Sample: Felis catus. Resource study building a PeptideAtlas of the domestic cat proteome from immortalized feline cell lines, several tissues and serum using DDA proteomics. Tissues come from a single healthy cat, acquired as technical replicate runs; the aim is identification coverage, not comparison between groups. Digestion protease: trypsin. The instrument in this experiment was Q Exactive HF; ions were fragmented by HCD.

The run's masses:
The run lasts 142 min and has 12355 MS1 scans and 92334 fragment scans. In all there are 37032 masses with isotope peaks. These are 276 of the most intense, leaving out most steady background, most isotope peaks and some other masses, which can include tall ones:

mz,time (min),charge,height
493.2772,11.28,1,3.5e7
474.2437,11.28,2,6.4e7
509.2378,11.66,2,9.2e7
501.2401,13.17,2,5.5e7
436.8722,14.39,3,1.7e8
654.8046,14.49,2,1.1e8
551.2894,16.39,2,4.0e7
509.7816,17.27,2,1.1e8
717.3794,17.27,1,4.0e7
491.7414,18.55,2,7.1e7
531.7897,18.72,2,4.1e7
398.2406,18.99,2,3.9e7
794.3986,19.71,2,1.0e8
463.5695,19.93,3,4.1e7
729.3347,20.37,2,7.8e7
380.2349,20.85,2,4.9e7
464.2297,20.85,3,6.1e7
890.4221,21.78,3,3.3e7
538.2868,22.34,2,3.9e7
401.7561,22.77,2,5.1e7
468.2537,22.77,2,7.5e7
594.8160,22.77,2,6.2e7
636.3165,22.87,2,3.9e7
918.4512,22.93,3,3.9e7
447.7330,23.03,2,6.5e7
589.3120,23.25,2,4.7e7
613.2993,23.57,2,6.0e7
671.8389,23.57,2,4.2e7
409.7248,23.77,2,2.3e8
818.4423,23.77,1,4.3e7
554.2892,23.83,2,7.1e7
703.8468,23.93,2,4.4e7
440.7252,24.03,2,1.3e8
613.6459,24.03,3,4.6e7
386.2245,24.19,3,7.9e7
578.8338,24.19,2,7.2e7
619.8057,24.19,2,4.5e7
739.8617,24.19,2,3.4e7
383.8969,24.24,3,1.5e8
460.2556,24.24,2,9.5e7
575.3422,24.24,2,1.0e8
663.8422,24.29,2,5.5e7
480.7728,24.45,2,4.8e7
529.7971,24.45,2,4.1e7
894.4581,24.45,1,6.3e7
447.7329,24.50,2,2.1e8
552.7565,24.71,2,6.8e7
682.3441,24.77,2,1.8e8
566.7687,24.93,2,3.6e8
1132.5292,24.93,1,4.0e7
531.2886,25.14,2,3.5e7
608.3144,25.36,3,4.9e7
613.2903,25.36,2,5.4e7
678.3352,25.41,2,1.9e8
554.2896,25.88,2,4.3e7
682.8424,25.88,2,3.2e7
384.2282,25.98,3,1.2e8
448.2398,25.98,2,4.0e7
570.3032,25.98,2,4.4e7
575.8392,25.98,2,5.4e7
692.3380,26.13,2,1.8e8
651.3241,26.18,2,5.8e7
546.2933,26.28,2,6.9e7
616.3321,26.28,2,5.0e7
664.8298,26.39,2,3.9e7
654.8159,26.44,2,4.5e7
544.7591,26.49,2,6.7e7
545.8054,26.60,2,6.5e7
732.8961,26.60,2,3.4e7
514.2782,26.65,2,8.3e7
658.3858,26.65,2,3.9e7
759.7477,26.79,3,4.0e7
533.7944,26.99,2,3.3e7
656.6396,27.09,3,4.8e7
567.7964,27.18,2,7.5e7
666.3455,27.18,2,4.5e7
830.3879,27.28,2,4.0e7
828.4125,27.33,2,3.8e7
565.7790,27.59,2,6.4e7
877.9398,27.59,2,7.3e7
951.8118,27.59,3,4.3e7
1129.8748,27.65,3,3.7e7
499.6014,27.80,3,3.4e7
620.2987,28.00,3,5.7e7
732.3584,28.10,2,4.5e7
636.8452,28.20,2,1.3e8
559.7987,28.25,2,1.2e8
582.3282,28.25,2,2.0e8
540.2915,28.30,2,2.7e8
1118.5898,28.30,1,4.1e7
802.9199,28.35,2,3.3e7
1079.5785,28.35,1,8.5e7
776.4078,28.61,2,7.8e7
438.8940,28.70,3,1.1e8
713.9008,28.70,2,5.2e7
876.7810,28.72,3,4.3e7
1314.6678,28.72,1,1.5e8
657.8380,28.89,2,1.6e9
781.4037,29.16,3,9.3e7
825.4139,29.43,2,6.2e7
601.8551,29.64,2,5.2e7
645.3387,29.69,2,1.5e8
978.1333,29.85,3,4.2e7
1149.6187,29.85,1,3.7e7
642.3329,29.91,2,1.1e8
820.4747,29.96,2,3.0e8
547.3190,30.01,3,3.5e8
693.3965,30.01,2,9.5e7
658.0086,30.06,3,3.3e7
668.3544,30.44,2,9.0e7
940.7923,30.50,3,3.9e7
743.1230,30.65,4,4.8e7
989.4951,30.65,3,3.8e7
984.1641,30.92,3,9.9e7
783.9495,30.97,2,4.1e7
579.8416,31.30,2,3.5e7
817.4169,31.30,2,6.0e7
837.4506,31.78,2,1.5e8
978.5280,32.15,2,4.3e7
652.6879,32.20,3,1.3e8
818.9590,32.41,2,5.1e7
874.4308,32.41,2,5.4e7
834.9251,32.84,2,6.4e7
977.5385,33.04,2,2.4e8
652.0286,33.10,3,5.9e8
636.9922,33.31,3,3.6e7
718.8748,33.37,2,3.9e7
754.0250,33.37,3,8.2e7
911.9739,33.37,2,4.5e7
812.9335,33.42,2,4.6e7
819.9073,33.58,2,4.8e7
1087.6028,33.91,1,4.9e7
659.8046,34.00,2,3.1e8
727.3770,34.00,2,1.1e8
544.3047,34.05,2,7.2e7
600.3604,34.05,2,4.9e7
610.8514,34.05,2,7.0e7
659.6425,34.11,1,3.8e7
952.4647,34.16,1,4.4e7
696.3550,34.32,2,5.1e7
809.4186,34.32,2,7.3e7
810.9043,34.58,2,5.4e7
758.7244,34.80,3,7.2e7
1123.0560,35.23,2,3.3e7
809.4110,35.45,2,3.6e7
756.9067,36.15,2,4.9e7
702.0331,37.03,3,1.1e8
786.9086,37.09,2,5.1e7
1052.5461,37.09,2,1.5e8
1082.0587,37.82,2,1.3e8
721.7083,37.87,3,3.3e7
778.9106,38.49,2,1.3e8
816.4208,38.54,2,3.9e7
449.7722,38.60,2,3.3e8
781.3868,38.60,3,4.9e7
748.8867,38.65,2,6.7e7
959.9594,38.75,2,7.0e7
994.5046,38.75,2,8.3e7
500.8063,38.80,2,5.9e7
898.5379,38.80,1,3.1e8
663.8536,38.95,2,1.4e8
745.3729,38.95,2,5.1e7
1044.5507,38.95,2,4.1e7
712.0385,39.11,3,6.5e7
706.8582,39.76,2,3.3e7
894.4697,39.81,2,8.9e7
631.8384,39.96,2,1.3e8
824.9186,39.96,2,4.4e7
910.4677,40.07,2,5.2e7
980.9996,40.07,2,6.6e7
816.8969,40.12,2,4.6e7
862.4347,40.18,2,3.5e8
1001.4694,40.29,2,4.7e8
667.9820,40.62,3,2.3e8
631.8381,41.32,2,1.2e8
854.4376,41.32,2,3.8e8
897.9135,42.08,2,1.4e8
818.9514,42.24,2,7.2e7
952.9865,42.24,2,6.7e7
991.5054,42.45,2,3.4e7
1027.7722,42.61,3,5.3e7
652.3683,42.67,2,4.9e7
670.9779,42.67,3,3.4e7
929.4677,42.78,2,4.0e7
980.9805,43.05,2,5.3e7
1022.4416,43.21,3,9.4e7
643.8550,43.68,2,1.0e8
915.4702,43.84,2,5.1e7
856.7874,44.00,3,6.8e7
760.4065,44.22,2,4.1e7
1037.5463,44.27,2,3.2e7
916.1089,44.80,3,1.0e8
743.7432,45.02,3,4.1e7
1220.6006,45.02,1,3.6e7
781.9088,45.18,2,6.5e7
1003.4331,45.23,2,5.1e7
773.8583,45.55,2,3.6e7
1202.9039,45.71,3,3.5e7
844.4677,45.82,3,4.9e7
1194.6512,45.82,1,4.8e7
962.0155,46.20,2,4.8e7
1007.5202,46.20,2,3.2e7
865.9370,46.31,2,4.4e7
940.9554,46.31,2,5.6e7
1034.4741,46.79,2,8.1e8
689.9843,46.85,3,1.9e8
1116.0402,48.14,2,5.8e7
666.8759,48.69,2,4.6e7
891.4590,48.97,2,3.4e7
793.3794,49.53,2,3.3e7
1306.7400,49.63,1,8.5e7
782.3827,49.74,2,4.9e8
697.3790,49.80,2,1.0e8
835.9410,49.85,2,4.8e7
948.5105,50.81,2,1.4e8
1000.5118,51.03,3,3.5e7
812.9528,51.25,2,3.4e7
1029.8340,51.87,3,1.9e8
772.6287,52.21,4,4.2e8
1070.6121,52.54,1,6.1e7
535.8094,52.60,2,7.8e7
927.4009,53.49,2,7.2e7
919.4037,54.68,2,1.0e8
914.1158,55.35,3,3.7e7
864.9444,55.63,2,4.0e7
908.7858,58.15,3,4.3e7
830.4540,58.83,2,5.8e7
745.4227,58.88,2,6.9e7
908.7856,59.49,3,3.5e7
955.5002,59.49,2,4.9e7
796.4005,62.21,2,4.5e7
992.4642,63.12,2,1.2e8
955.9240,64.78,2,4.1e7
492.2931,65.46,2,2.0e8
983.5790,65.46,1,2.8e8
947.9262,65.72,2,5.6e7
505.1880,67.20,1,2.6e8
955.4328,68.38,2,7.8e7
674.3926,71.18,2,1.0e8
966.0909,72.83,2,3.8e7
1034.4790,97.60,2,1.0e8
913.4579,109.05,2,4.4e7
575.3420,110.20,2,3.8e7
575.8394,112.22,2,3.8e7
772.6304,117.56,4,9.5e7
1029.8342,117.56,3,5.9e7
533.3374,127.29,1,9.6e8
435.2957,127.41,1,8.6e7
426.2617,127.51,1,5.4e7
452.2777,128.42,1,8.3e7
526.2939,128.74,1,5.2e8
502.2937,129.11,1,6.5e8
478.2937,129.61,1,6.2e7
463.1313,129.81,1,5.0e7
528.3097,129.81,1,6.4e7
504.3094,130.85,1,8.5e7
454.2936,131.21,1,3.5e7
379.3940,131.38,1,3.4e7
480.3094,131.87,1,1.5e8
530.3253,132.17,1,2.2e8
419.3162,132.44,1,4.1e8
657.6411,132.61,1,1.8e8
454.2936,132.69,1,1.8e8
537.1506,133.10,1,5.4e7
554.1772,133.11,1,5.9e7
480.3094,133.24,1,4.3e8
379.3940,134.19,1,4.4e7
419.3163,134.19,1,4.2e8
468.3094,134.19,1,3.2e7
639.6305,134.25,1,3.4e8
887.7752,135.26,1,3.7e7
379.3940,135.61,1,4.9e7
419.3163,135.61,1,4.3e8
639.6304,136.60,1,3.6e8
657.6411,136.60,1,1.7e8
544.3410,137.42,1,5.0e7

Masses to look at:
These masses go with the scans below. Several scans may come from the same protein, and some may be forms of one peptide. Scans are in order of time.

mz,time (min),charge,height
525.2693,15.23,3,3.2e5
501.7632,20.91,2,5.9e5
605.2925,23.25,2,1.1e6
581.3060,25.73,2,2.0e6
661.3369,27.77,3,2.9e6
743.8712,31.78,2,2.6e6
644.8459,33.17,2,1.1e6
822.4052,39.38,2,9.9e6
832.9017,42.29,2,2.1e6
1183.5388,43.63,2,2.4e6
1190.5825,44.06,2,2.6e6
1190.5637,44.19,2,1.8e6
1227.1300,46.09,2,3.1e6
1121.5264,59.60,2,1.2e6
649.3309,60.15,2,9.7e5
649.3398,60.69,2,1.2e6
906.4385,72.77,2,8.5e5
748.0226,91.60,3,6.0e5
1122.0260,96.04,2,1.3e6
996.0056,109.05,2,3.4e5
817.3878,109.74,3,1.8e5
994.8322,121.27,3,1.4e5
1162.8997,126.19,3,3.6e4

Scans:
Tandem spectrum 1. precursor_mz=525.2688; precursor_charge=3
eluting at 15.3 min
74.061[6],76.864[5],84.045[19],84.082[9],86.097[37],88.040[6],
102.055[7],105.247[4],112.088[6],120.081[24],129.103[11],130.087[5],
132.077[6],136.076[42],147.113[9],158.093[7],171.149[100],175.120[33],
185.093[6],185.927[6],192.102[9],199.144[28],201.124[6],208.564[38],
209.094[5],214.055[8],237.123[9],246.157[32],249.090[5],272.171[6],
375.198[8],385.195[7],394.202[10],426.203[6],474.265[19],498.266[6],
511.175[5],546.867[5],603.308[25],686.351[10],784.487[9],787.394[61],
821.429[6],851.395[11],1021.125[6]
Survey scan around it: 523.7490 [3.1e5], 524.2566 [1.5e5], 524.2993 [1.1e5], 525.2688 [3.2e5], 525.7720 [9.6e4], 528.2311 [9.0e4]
Peak identities:
y1 +K: 147.113
y1++: 74.061
y5: 474.265
y6 +E: 603.308
y8++ +SP: 394.202
b2 +SP: 185.093
b7: 787.394
y1-H2O: 129.103
y1-NH3: 130.087
y8-H2O++: 385.195
y13-H2O++: 686.351
immonium E-H2O: 84.045
immonium K-NH3: 84.082
immonium E: 102.055
immonium F: 120.081
Possible identities: {"SPFEVQVSPEAGAQK": "90%"}
Source protein: Calponin-homology (CH) domain-containing protein (FLNC, A0ABI7X0H7)

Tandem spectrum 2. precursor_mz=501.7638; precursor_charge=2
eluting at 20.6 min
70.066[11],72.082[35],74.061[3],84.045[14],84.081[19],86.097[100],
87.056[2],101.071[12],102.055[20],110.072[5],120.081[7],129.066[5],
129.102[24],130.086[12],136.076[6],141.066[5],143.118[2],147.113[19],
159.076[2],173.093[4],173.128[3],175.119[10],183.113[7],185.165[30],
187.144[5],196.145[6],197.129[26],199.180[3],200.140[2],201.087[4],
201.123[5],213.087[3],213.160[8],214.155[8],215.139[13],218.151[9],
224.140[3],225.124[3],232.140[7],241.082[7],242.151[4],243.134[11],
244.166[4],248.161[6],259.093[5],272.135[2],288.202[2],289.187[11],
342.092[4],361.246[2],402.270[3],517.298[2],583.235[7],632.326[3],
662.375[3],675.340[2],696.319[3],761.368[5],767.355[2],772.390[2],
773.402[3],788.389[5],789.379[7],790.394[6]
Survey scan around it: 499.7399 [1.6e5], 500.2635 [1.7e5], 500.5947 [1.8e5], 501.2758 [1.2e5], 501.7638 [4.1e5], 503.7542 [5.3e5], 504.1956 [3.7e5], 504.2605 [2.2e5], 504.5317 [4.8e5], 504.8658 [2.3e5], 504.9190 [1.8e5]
Peak identities:
y1 +K: 147.113
y2 +A: 218.151
y3 +A: 289.187
y4 +I: 402.270
y5 +D: 517.298
y6 +D: 632.326
y7 +E: 761.368
b2 +QL: 242.151
y1-H2O: 129.102
y1-NH3: 130.086
y2-H2O: 200.140
y2-NH3: 201.123
b2-H2O: 224.140
b2-NH3: 225.124
b5-H2O: 583.235
b6-H2O: 696.319
b7-H2O: 767.355
a1: 101.071
a2: 214.155
immonium E-H2O: 84.045
immonium K-NH3: 84.081
immonium L/I: 86.097
immonium E: 102.055
Possible identities: {"QLEDDIAAK": "99%"}
Source protein: Tropomyosin 1 (TPM1, A0ABI7YWB5)

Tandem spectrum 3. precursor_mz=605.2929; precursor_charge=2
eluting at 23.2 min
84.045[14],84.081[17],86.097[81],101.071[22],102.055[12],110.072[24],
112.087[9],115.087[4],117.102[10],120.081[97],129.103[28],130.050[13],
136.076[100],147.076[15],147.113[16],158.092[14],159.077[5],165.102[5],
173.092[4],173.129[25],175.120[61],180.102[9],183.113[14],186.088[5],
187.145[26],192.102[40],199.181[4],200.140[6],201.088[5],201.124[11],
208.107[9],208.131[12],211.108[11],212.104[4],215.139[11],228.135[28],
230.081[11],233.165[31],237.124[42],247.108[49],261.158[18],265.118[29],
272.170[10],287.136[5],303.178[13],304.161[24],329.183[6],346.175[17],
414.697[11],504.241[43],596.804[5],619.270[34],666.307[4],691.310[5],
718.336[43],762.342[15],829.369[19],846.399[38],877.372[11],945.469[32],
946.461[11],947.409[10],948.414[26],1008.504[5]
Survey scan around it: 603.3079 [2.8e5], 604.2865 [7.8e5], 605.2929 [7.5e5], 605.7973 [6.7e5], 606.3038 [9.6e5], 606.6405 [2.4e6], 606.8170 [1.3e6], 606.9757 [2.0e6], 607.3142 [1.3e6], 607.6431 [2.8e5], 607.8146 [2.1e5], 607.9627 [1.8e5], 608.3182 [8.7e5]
Peak identities:
y1 +R: 175.120
y2 +E: 304.161
y4 +AE: 504.241
y5 +D: 619.270
y6 +V: 718.336
y7 +Q: 846.399
y8 +V: 945.469
b2 +YT: 265.118
y1-NH3: 158.092
y2-NH3: 287.136
y7-NH3: 829.369
y7-H2O++: 414.697
b2-H2O: 247.108
b3-H2O: 346.175
a2: 237.124
int(AE-CO): 173.092
int(TV-CO): 173.129
int(TV-H2O): 183.113
int(VQ-CO): 200.140
int(AE): 201.088
int(TV): 201.124
int(VQ): 228.135
int(TVQ): 329.183
immonium E-H2O: 84.045
immonium Q: 101.071
immonium E: 102.055
immonium R-NH3: 112.087
immonium Y: 136.076
Possible identities: {"YTVQVDAEER": "99%"}
Source protein: ATP synthase subunit d, mitochondrial (ATP5PD, A0ABI8AKQ6)

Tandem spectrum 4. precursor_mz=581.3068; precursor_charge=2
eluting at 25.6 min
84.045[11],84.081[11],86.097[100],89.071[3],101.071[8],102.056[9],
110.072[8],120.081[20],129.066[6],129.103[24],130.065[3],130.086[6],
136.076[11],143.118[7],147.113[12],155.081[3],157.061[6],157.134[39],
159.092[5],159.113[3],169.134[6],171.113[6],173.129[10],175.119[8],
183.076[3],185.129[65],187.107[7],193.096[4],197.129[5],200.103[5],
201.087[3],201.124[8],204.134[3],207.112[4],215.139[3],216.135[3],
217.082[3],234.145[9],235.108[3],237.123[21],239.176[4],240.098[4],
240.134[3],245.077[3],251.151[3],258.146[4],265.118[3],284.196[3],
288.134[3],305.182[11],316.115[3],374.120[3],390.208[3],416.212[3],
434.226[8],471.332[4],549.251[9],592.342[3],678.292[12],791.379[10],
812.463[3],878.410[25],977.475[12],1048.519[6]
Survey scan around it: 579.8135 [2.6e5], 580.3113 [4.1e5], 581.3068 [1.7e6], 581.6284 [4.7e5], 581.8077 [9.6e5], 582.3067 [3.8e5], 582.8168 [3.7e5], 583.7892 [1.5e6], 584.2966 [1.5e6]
Peak identities:
y1 +K: 147.113
y2 +S: 234.145
y3 +A: 305.182
y4 +E: 434.226
y5 +D: 549.251
y6 +E: 678.292
y7 +I: 791.379
y8 +S: 878.410
y9 +V: 977.475
y10 +A: 1048.519
b2 +IA: 185.129
b3 +V: 284.196
y1-H2O: 129.103
y1-NH3: 130.086
y2-H2O: 216.135
y4-H2O: 416.212
a2: 157.134
int(AV-CO): 143.118
int(VS-CO): 159.113
int(AV): 171.113
int(SI-CO): 173.129
int(EA-H2O): 183.076
int(VS): 187.107
int(EA): 201.087
int(SI): 201.124
int(ED-CO): 217.082
int(AVS-H2O): 240.134
int(ED): 245.077
int(AVS): 258.146
int(DEA): 316.115
int(EDE): 374.120
immonium E-H2O: 84.045
immonium K-NH3: 84.081
immonium L/I: 86.097
immonium E: 102.056
Possible identities: {"IAVSIEDEASK": "99%"}
Source protein: Family with sequence similarity 120A (FAM120A, A0ABI7WZ86)

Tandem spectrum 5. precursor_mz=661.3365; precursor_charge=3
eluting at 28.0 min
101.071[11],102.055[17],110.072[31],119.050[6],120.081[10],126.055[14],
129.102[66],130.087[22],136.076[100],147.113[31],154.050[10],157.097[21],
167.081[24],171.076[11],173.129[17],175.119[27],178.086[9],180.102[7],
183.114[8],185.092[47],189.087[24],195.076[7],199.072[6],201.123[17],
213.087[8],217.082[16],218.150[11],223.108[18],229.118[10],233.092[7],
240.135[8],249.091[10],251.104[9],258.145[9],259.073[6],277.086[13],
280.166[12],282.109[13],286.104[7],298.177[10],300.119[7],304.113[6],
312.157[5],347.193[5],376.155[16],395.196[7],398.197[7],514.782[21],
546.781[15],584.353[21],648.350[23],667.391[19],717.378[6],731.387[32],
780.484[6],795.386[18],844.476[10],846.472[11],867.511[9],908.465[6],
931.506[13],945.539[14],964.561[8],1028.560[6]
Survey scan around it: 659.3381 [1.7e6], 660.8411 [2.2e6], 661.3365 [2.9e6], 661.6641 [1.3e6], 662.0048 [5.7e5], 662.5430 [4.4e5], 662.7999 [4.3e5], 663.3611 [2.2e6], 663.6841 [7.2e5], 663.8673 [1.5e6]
Peak identities:
y1 +K: 147.113
y3 +AE: 347.193
y6 +LEQ: 717.378
b2 +YS: 251.104
y1-H2O: 129.102
y1-NH3: 130.087
y2-H2O: 258.145
b2-H2O: 233.092
a2: 223.108
int(SES-H2O): 286.104
int(SES): 304.113
immonium Q: 101.071
immonium E: 102.055
immonium Y: 136.076
Possible identities: {"YSESVKDAQEKLEQAEK": "90%"}
Source protein: a variant or close relative of Tropomyosin 1 (TPM1, A0ABI7YWB5)

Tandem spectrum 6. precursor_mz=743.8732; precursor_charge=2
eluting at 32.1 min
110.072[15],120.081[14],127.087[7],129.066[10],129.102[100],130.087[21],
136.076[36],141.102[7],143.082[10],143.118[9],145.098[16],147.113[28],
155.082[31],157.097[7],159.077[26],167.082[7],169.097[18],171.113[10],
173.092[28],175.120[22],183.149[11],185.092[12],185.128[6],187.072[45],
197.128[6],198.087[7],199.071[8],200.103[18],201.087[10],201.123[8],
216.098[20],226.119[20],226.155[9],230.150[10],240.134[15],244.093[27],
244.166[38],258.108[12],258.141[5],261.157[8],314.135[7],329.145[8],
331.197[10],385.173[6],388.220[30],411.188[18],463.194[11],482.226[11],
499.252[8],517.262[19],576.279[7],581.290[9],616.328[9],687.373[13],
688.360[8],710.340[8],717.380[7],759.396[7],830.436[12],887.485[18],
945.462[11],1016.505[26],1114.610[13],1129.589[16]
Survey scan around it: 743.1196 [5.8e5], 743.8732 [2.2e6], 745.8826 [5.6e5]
Peak identities:
y1 +K: 147.113
y3 +PS: 331.197
y4 +G: 388.220
y5 +E: 517.262
y6 +V: 616.328
y7 +A: 687.373
y9 +SL: 887.485
y12 +GGL: 1114.610
b2 +DA: 187.072
b3 +G: 244.093
y1-H2O: 129.102
y1-NH3: 130.087
y5-H2O: 499.252
a2: 159.077
a3: 216.098
int(AGE): 258.108
Possible identities: {"DAGEGGLSLAVEGPSK": "95%"}
Source protein: Calponin-homology (CH) domain-containing protein (FLNC, A0ABI7X0H7)

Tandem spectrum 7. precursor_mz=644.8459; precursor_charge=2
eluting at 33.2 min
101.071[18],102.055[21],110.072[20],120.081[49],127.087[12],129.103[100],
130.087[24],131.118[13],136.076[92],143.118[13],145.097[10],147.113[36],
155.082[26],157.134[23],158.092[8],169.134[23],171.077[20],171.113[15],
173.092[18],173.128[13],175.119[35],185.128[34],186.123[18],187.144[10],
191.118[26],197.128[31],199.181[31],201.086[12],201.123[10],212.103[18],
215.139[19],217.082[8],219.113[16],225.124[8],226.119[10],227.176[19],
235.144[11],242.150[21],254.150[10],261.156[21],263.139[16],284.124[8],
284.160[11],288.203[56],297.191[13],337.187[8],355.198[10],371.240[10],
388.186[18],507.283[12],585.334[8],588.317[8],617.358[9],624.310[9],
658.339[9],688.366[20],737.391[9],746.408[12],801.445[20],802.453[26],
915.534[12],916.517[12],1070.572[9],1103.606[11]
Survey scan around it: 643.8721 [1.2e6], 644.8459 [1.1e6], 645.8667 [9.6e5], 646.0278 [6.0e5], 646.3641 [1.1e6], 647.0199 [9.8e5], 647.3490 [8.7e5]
Peak identities:
y1 +K: 147.113
y2 +N: 261.156
y6: 617.358
y7 +E: 746.408
y9 +GL: 916.517
y10++ +P: 507.283
y11 +G: 1070.572
b2 +AF: 219.113
y1-H2O: 129.103
y1-NH3: 130.087
a2: 191.118
immonium E: 102.055
immonium F: 120.081
Possible identities: {"AFGPGLESGLVNK": "99%"}
Source protein: Calponin-homology (CH) domain-containing protein (FLNC, A0ABI7X0H7)

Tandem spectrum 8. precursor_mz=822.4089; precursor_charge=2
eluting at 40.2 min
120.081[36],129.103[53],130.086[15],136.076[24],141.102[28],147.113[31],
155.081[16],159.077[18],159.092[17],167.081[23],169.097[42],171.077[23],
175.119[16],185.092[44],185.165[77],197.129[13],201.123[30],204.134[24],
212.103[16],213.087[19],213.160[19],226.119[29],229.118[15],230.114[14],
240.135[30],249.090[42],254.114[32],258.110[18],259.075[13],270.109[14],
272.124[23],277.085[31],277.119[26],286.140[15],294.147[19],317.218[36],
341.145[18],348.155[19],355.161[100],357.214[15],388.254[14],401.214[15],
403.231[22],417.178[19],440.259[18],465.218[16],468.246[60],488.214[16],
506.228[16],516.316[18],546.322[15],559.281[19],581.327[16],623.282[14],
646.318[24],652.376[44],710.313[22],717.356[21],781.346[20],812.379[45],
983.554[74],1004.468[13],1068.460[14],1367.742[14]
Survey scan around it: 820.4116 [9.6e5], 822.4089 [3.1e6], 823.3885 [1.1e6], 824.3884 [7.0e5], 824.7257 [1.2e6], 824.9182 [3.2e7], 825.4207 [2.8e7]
Peak identities:
y1 +K: 147.113
y4 +ANA: 403.231
y5 +I: 516.316
y9: 983.554
b2 +M[+15.9949]E: 277.085
y1-H2O: 129.103
y1-NH3: 130.086
y2-NH3: 201.123
b2-CH4SO: 213.087
b2-H2O: 259.075
a2: 249.090
Possible identities: {"M[+15.9949]EPSSLPQEIIANAK": "90%"}
Source protein: Voltage-dependent R-type calcium channel subunit alpha (CACNA1E, A0ABI7WIT3)

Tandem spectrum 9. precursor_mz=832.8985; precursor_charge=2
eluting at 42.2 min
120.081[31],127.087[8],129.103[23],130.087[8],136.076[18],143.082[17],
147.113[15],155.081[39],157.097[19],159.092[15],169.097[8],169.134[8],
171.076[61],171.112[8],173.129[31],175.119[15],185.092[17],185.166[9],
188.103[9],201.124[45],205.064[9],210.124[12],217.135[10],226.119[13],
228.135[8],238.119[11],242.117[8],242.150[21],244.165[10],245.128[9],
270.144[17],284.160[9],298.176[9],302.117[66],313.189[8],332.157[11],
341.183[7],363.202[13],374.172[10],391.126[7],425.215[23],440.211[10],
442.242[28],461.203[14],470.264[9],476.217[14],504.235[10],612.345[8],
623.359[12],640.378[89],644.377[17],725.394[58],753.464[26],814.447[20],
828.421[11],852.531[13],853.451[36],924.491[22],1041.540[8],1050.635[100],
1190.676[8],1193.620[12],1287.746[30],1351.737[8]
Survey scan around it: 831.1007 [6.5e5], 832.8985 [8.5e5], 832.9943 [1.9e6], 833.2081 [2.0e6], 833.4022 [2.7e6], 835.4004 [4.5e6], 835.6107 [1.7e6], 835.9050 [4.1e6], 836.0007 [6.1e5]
Peak identities:
y1 +K: 147.113
b2 +SP: 185.092
b3 +F: 332.157
b4 +E: 461.203
y1-H2O: 129.103
y1-NH3: 130.087
y9-CH4SO: 828.421
a2: 157.097
immonium F: 120.081
Possible identities: {"SPFEVNVGM[+15.9949]ALGDANK": "90%"}
Source protein: Calponin-homology (CH) domain-containing protein (FLNC, A0ABI7X0H7)

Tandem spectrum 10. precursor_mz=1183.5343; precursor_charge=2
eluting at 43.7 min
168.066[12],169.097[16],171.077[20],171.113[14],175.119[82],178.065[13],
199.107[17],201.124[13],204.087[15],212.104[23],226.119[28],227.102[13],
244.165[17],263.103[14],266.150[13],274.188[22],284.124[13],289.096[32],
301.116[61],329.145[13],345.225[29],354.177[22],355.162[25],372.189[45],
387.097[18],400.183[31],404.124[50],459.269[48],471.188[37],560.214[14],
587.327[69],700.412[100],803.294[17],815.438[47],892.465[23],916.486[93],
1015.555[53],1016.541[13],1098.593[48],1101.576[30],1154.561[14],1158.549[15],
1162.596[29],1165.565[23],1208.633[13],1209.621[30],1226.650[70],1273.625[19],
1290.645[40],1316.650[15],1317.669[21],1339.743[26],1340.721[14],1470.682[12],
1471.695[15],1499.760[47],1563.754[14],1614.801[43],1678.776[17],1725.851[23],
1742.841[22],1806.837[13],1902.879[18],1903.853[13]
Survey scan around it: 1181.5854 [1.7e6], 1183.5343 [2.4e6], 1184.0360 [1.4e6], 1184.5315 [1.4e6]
Peak identities:
y1 +R: 175.119
y2 +V: 274.188
y3 +A: 345.225
y4 +N: 459.269
y5 +Q: 587.327
y6 +I: 700.412
y7 +D: 815.438
y8 +T: 916.486
y9 +V: 1015.555
y10 +M[+15.9949]: 1162.596
y11 +Q: 1290.645
y13 +C[+57.0215]I: 1563.754
y15 +QD: 1806.837
b4: 301.116
b5 +V: 400.183
b6 +C[+57.0215]: 560.214
b8 +QD: 803.294
y10-CH4SO: 1098.593
y11-CH4SO: 1226.650
y11-NH3: 1273.625
y12-CH4SO: 1339.743
y13-CH4SO: 1499.760
y14-CH4SO: 1614.801
y15-CH4SO: 1742.841
y16-CH4SO: 1902.879
a5: 372.189
int(AV): 171.113
int(VT): 201.124
int(C[+57.0215]Q): 289.096
int(GGDV): 329.145
int(C[+57.0215]QD): 404.124
Possible identities: {"AGGDVC[+57.0215]QDC[+57.0215]IQM[+15.9949]VTDIQNAVR": "99%"}
Source protein: Prosaposin (PSAP, A0ABI7YHN0)

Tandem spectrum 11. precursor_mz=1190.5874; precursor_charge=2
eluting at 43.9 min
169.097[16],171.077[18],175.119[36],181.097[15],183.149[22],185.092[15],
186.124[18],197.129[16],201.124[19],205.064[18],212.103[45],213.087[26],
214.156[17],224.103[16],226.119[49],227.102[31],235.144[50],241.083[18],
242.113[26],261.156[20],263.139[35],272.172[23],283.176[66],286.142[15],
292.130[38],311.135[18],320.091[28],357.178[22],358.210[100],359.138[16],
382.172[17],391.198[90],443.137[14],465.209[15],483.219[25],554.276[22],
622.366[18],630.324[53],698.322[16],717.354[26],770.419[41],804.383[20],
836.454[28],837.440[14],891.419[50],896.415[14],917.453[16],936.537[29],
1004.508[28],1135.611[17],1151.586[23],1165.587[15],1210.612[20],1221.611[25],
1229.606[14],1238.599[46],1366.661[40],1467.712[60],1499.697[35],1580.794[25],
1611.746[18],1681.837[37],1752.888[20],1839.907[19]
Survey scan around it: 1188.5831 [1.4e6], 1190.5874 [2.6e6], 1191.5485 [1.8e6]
Peak identities:
y1 +R: 175.119
y6: 630.324
y7 +S: 717.354
y8 +S: 804.383
y9 +S: 891.419
y10 +I: 1004.508
y11 +F: 1151.586
y12 +S: 1238.599
y13 +Q: 1366.661
y14 +T: 1467.712
y15 +L: 1580.794
y16 +T: 1681.837
y17 +A: 1752.888
y18 +S: 1839.907
b13: 1229.606
int(PGS-H2O): 224.103
int(PGS): 242.113
Possible identities: {"ADLPGSSATLTQSFISSSPSSPSR": "98%"}
Source protein: Sorbin and SH3 domain containing 2 (SORBS2, A0ABI7X4B2)

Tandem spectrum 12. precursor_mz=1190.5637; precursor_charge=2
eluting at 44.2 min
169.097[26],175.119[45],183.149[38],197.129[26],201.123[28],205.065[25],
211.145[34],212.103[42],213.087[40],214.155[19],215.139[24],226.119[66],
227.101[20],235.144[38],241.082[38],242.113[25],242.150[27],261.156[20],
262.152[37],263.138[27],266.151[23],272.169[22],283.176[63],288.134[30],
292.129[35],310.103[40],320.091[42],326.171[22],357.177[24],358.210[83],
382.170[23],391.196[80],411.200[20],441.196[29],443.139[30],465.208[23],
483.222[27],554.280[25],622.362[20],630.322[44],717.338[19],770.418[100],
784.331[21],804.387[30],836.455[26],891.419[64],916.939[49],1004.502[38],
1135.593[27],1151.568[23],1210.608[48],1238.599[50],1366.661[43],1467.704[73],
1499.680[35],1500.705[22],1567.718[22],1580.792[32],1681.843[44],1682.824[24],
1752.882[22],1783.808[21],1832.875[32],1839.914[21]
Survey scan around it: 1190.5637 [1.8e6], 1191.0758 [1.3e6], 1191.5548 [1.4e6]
The same precursor as scan 11 and at about the same time. The peaks in common include that scan's y11, y12, y13, y14, y15, y16, y17 and y18.
Peak identities:
y1 +R: 175.119
y2 +S: 262.152
y6: 630.322
y8 +SS: 804.387
y9 +S: 891.419
y10 +I: 1004.502
y11 +F: 1151.568
y12 +S: 1238.599
y13 +Q: 1366.661
y14 +T: 1467.704
y15 +L: 1580.792
y16 +T: 1681.843
y17 +A: 1752.882
y18 +S: 1839.914
int(PGS): 242.113
int(DLP): 326.171
Possible identities: {"ADLPGSSATLTQSFISSSPSSPSR": "90%"}
Source protein: Sorbin and SH3 domain containing 2 (SORBS2, A0ABI7X4B2)

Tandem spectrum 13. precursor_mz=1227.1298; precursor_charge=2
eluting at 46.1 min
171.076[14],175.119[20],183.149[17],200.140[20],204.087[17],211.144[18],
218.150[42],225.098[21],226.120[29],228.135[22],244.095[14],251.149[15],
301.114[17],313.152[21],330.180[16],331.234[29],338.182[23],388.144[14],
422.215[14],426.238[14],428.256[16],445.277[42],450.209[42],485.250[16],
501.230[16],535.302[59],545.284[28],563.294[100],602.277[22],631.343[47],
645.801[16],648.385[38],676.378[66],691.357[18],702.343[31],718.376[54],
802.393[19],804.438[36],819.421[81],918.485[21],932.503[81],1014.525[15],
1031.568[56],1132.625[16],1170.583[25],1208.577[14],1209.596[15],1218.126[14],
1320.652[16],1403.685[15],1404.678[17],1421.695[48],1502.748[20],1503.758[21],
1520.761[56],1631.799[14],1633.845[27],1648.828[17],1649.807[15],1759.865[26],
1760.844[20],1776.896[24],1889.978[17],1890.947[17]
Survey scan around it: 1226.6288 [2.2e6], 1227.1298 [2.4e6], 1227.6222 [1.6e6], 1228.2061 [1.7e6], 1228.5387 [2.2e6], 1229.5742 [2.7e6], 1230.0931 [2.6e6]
Peak identities:
y2 +AK: 218.150
y3 +L: 331.234
y4 +N: 445.277
y6 +GE: 631.343
y7 +S: 718.376
y8 +T: 819.421
y11 +TVL: 1132.625
y15: 1648.828
y16 +Q: 1776.896
y17 +I: 1889.978
b2 +IP: 211.144
b4 +QS: 426.238
b5 +H: 563.294
b6 +I: 676.378
b7 +Q: 804.438
b8 +Q: 932.503
b9 +V: 1031.568
b11 +C[+57.0215]E: 1320.652
b12 +T: 1421.695
b13 +V: 1520.761
b14 +L: 1633.845
y2-H2O: 200.140
y4-NH3: 428.256
y8-NH3: 802.393
y14-NH3: 1503.758
y15-NH3: 1631.799
y16-NH3: 1759.865
b5-H2O: 545.284
b9-NH3: 1014.525
b12-H2O: 1403.685
b12-NH3: 1404.678
b12-H2O++: 702.343
b13-H2O: 1502.748
a2: 183.149
a5: 535.302
a6: 648.385
precursor-NH3++: 1218.126
int(SH): 225.098
int(PQ): 226.120
int(QV): 228.135
int(EN): 244.095
int(HI): 251.149
int(GEN): 301.114
int(PQS): 313.152
int(SHI): 338.182
int(SGEN): 388.144
int(PQSH): 450.209
int(PQSHIQ): 691.357
Possible identities: {"IPQSHIQQVC[+57.0215]ETVLTSGENLAK isolated at M+1": "99%"}
Source protein: Glutathione S-transferase LANCL1 (LANCL1, A0ABI7Z5W9)

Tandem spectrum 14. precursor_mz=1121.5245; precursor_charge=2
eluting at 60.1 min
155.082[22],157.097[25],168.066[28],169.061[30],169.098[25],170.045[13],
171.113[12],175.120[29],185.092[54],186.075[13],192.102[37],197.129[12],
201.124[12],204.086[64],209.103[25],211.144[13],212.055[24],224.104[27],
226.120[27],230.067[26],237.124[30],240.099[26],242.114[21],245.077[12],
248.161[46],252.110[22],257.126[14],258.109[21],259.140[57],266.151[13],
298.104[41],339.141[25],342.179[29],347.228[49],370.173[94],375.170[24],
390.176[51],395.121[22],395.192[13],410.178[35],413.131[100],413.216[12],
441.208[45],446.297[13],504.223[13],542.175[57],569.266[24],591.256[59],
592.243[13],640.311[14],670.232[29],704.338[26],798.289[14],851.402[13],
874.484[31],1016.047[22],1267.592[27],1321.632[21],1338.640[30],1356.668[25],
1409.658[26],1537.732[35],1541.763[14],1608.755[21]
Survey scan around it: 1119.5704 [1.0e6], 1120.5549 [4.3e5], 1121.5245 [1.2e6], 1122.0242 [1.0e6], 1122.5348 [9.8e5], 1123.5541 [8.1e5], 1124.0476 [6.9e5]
Peak identities:
y3 +HAY: 390.176
y4 +N: 504.223
y5 +S: 591.256
y6 +I: 704.338
y7 +F: 851.402
y11: 1267.592
y12 +A: 1338.640
y13 +A: 1409.658
y15 +GA: 1537.732
y16 +A: 1608.755
y12-NH3: 1321.632
a2: 237.124
Possible identities: {"YTPSGQAGAAASESLFISNHAY": "90%"}
Source protein: Fructose-bisphosphate aldolase (ALDOA, A0ABI7ZTN8)

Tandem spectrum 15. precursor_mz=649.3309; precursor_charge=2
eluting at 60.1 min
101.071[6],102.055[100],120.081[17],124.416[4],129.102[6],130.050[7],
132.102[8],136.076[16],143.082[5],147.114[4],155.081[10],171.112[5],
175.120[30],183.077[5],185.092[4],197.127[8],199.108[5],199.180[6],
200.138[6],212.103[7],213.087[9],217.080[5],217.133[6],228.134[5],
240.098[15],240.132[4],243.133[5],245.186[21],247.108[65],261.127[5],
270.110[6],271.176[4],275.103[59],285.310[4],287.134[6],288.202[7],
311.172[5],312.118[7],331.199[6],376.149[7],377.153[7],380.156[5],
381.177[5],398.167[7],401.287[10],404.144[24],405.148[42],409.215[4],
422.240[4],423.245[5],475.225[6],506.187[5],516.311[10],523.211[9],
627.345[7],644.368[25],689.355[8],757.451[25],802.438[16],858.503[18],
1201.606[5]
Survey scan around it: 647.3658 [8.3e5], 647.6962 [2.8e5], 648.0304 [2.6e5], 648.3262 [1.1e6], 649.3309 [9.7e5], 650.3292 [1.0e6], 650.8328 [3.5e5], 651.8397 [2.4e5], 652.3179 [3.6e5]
Peak identities:
y1 +R: 175.120
y2 +L: 288.202
y3 +I: 401.287
y4 +D: 516.311
y5 +Q: 644.368
y6 +L: 757.451
y7 +T: 858.503
b2 +[-17.0265]-QA: 183.077
b3 +E: 312.118
y2-NH3: 271.176
y5-NH3: 627.345
b5-H2O: 523.211
a2: 155.081
immonium Q: 101.071
immonium E: 102.055
Possible identities: {"[-17.0265]-QAEQTLQDILR": "90%"}
Source protein: Laminin subunit gamma 2 (LAMC2, A0ABI7WG98)

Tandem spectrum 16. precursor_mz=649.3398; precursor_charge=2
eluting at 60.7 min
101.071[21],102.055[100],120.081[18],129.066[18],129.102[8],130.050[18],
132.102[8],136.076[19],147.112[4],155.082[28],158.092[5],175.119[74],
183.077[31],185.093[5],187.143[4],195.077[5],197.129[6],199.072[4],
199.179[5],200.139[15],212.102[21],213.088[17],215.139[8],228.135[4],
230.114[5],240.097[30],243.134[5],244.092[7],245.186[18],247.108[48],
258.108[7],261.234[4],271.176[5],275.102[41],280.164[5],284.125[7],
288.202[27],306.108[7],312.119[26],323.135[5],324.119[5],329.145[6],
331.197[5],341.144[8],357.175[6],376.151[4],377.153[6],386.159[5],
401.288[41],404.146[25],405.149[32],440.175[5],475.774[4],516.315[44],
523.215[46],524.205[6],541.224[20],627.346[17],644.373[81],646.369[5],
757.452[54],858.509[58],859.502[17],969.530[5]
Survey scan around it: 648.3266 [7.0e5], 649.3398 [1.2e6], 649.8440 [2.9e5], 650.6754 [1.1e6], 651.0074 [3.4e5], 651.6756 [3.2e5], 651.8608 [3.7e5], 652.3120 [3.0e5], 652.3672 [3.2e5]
Same precursor as scan 15. Recurring here: scan 15's b3, y1, y2, y3, y4, y5, y6 and y7.
Peak identities:
y1 +R: 175.119
y2 +L: 288.202
y3 +I: 401.288
y4 +D: 516.315
y5 +Q: 644.373
y6 +L: 757.452
y7 +T: 858.509
b2 +[-17.0265]-QA: 183.077
b3 +E: 312.119
b4 +Q: 440.175
b5 +T: 541.224
y1-NH3: 158.092
y2-NH3: 271.176
y5-NH3: 627.346
y8-NH3: 969.530
b5-H2O: 523.215
b5-NH3: 524.205
a2: 155.082
a3: 284.125
int(TL-CO): 187.143
int(TL-H2O): 197.129
int(QT-H2O): 212.102
int(TL): 215.139
int(QT): 230.114
int(EQ-H2O): 240.097
int(QD): 244.092
int(EQ): 258.108
int(AEQ): 329.145
int(LQD): 357.175
immonium Q: 101.071
immonium E: 102.055
Possible identities: {"[-17.0265]-QAEQTLQDILR": "99%"}
Source protein: Laminin subunit gamma 2 (LAMC2, A0ABI7WG98)

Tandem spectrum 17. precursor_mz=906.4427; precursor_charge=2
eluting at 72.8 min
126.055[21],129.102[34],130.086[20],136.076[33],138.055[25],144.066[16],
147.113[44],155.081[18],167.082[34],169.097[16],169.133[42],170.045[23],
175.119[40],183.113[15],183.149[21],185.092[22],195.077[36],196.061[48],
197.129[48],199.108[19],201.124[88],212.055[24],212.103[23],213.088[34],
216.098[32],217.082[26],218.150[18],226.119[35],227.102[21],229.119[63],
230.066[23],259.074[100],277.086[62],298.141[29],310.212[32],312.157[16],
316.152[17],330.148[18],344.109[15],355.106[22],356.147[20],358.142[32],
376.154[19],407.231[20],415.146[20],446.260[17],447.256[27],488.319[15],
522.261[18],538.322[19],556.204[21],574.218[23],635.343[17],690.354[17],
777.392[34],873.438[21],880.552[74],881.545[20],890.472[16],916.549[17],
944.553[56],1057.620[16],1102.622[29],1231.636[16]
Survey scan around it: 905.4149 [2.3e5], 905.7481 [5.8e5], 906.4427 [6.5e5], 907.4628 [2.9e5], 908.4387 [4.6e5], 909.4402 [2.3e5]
Peak identities:
y1 +K: 147.113
y3 +M[+15.9949]I: 407.231
y4 +D: 522.261
y5 +L: 635.343
y8 +PVI: 944.553
y9 +L: 1057.620
b2 +EM[+15.9949]: 277.086
b3 +V: 376.154
y1-H2O: 129.102
y1-NH3: 130.086
y8-CH4SO: 880.552
b2-CH4SO: 213.088
b2-H2O: 259.074
b3-CH4SO: 312.157
b3-H2O: 358.142
b5-H2O: 574.218
int(VDT-H2O): 298.141
int(LPV): 310.212
int(VDT): 316.152
int(PVILD): 538.322
immonium Y: 136.076
Possible identities: {"EM[+15.9949]VDTYLPVILDM[+15.9949]IK": "90%"}
Source protein: Prosaposin (PSAP, A0ABI7YHN0)

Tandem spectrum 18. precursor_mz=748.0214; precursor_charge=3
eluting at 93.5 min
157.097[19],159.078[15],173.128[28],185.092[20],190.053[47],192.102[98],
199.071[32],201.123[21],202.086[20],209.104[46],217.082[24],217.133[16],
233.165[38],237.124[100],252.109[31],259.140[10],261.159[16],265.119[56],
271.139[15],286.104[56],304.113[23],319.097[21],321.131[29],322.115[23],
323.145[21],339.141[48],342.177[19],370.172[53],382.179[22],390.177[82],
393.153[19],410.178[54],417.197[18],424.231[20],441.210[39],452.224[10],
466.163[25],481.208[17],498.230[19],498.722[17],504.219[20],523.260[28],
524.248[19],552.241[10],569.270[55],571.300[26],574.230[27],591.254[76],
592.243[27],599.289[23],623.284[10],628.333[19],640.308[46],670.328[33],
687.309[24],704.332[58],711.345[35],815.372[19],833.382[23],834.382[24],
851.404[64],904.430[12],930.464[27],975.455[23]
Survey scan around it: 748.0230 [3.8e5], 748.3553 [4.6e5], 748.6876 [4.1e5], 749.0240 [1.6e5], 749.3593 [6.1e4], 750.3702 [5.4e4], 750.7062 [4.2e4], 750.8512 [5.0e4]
The same neutral mass as scan 14, at another charge, but 33 min later. Recurring here: that scan's y3, y4, y5, y6 and y7.
Peak identities:
y3 +HAY: 390.177
y4 +N: 504.219
y5 +S: 591.254
y6 +I: 704.332
y7 +F: 851.404
b2 +YT: 265.119
b9: 833.382
b10 +A: 904.430
b11 +A: 975.455
y5-NH3: 574.230
y7-NH3: 834.382
y7-H2O++: 417.197
b7-H2O: 687.309
b9-H2O: 815.372
a2: 237.124
int(AGAA): 271.139
int(SES-H2O): 286.104
int(SES): 304.113
int(SNH-H2O): 321.131
int(NHA): 323.145
int(SNH): 339.141
int(PSGQ): 370.172
int(SNHA): 410.178
int(PSGQA): 441.210
int(ISNH): 452.224
int(PSGQAG): 498.230
Possible identities: {"YTPSGQAGAAASESLFISNHAY": "90%"}
Source protein: Fructose-bisphosphate aldolase (ALDOA, A0ABI7ZTN8)

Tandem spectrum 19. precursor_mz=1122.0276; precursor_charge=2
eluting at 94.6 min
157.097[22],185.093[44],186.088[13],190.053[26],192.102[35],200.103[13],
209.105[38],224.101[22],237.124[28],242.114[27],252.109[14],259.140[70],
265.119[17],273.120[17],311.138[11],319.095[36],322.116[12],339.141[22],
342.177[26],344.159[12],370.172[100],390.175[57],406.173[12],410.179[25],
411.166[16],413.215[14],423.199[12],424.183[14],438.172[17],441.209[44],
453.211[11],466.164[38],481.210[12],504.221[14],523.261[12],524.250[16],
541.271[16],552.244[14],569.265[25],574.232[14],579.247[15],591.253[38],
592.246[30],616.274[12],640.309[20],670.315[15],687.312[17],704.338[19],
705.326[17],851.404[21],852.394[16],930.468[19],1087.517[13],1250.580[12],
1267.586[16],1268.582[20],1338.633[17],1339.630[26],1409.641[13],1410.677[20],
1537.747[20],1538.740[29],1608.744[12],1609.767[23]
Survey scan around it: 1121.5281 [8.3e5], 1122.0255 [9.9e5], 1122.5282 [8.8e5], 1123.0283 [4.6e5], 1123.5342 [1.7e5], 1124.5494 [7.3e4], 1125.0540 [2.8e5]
Peak identities: no assignments
Possible identities: unidentified

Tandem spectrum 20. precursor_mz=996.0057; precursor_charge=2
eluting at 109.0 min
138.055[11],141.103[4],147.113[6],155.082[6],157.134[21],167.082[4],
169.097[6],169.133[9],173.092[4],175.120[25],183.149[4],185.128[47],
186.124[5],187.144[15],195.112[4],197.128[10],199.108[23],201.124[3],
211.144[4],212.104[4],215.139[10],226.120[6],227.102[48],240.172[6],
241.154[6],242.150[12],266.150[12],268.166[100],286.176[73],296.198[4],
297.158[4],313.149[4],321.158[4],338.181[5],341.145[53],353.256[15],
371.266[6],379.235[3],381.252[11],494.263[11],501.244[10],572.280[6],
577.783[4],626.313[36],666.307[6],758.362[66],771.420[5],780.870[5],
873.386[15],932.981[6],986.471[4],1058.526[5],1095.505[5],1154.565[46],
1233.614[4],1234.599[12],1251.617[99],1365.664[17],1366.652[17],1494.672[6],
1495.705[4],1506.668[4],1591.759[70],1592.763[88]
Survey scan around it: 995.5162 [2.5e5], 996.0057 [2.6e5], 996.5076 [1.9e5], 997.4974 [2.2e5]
Peak identities:
y1 +R: 175.120
y2 +Y: 338.181
y3 +Y: 501.244
y4 +A: 572.280
y5 +W: 758.362
y6 +D: 873.386
y7 +I: 986.471
y9 +PA: 1154.565
y9++: 577.783
y10 +P: 1251.617
y10++: 626.313
y11 +N: 1365.664
y13 +PE: 1591.759
b2 +LA: 185.128
b3 +T: 286.176
y2-NH3: 321.158
y10-H2O: 1233.614
y10-NH3: 1234.599
b3-H2O: 268.166
b4-H2O: 381.252
a2: 157.134
int(PA-CO): 141.103
int(AT-H2O): 155.082
int(PA): 169.097
int(AT): 173.092
int(LP-CO): 183.149
int(TL-CO): 187.144
int(PP): 195.112
int(TL-H2O): 197.128
int(PE-CO): 199.108
int(LP): 211.144
int(NP): 212.104
int(TL): 215.139
int(PE): 227.102
int(PPA): 266.150
int(PEN): 341.145
int(PPAI): 379.235
int(PPAID): 494.263
y13 M+1: 1592.763
Possible identities: {"LATLPENPPAIDWAYYR isolated at M+1": "65%", "LATLPEN[+0.9840]PPAIDWAYYR": "20%"}
The 1 Da shift has two readings: isotope or deamidation.
Source protein: ATP synthase subunit d, mitochondrial (ATP5PD, A0ABI8AKQ6)

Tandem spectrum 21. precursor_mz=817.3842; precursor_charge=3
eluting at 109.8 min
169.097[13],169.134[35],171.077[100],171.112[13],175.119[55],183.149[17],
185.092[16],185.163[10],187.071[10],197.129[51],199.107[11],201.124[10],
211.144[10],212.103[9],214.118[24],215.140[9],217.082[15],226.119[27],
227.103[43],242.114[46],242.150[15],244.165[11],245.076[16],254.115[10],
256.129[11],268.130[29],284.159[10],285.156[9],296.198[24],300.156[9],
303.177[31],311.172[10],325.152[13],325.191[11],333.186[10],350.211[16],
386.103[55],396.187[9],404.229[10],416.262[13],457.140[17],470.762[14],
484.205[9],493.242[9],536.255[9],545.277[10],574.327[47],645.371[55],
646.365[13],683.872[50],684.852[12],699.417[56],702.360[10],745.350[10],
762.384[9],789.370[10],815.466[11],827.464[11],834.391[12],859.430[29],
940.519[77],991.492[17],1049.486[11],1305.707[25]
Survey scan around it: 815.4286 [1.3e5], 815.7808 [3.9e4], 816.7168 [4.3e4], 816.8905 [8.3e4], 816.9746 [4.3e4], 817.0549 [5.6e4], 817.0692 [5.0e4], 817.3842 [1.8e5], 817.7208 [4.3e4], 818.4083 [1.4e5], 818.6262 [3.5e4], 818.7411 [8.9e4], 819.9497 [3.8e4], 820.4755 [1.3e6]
Peak identities: no assignments
Possible identities: unassigned

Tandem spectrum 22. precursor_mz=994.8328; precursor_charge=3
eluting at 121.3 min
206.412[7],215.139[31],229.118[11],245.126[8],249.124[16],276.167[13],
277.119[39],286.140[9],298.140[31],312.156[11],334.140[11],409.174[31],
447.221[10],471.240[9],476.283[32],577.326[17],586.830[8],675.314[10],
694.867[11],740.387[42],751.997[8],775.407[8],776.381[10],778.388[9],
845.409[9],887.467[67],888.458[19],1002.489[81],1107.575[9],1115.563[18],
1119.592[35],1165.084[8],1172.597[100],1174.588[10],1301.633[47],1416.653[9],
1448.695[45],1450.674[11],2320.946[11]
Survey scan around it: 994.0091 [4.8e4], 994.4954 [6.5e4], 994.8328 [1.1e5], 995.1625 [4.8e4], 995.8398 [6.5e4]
Peak identities: no assignments
Possible identities: no confident match

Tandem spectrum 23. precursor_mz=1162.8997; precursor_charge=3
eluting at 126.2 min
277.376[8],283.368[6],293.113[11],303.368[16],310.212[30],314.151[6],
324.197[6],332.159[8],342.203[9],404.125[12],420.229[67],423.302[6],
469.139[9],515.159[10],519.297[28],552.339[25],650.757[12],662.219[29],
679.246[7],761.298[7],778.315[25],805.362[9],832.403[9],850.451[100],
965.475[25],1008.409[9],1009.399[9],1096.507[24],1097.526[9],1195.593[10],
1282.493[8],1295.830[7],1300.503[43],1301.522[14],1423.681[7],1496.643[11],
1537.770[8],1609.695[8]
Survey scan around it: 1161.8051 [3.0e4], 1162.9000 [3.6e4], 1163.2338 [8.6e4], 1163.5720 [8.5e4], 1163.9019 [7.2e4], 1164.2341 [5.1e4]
Peak identities:
y3 +C[+57.0215]LK: 420.229
y4 +V: 519.297
y7 +PSF: 850.451
y8 +D: 965.475
y9 +M: 1096.507
y10 +V: 1195.593
y12 +VE: 1423.681
b3 +QC[+57.0215]D: 404.125
b5 +QF: 679.246
b6 +V: 778.315
b8 +TE: 1008.409
b10 +YE: 1300.503
b12 +PV: 1496.643
b13 +L: 1609.695
b4-NH3: 515.159
b5-NH3: 662.219
b6-NH3: 761.298
b10-H2O: 1282.493
int(EY): 293.113
int(PVL): 310.212
int(PSF-H2O): 314.151
int(PSF): 332.159
int(IEV): 342.203
int(PVLIE): 552.339
Possible identities: {"QC[+57.0215]DQFVTEYEPVLIEVLVEVMDPSFVC[+57.0215]LK": "99%"}
Source protein: Prosaposin (PSAP, A0ABI7YHN0)

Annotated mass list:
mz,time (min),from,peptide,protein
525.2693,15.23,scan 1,SPFEVQVSPEAGAQK,FLNC
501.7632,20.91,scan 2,QLEDDIAAK,TPM1
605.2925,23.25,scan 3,YTVQVDAEER,ATP5PD
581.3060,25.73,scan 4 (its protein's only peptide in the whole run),IAVSIEDEASK,FAM120A (rests on one peptide)
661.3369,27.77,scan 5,YSESVKDAQEKLEQAEK,a variant or close relative of TPM1
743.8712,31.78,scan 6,DAGEGGLSLAVEGPSK,FLNC
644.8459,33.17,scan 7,AFGPGLESGLVNK,FLNC
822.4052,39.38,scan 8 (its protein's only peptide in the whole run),M[+15.9949]EPSSLPQEIIANAK,CACNA1E (rests on one peptide)
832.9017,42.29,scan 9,SPFEVNVGM[+15.9949]ALGDANK,FLNC
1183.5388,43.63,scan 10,AGGDVC[+57.0215]QDC[+57.0215]IQM[+15.9949]VTDIQNAVR,PSAP
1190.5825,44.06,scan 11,ADLPGSSATLTQSFISSSPSSPSR,SORBS2
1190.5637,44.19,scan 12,ADLPGSSATLTQSFISSSPSSPSR,SORBS2
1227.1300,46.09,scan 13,IPQSHIQQVC[+57.0215]ETVLTSGENLAK isolated at M+1,LANCL1
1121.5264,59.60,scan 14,YTPSGQAGAAASESLFISNHAY,ALDOA
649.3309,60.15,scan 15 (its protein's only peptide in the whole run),[-17.0265]-QAEQTLQDILR,LAMC2 (rests on one peptide)
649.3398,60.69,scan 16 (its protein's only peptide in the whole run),[-17.0265]-QAEQTLQDILR,LAMC2 (rests on one peptide)
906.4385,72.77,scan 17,EM[+15.9949]VDTYLPVILDM[+15.9949]IK,PSAP
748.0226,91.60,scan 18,YTPSGQAGAAASESLFISNHAY,ALDOA
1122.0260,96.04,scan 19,unknown,-
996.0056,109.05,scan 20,LATLPENPPAIDWAYYR isolated at M+1 (uncertain),ATP5PD
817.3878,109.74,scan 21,unknown,-
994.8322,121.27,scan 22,unknown,-
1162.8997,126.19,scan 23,QC[+57.0215]DQFVTEYEPVLIEVLVEVMDPSFVC[+57.0215]LK,PSAP

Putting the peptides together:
- Scans 1, 6, 7 and 9: 4 peptides of Calponin-homology (CH) domain-containing protein (FLNC, A0ABI7X0H7). These scans cover residues 363-378, 581-595, 1377-1389 and 1902-1917 of its 2741 residues.
- Scans 2 and 5: 2 peptides of Tropomyosin 1 (TPM1, A0ABI7YWB5) or of its close relatives.
- Scans 3 and 20: 2 peptides of ATP synthase subunit d, mitochondrial (ATP5PD, A0ABI8AKQ6). These scans cover residues 42-58 and 86-95 of its 209 residues.
- Scans 10, 17 and 23: 3 peptides of Prosaposin (PSAP, A0ABI7YHN0). These scans cover residues 155-169, 240-260 and 497-525 of its 571 residues.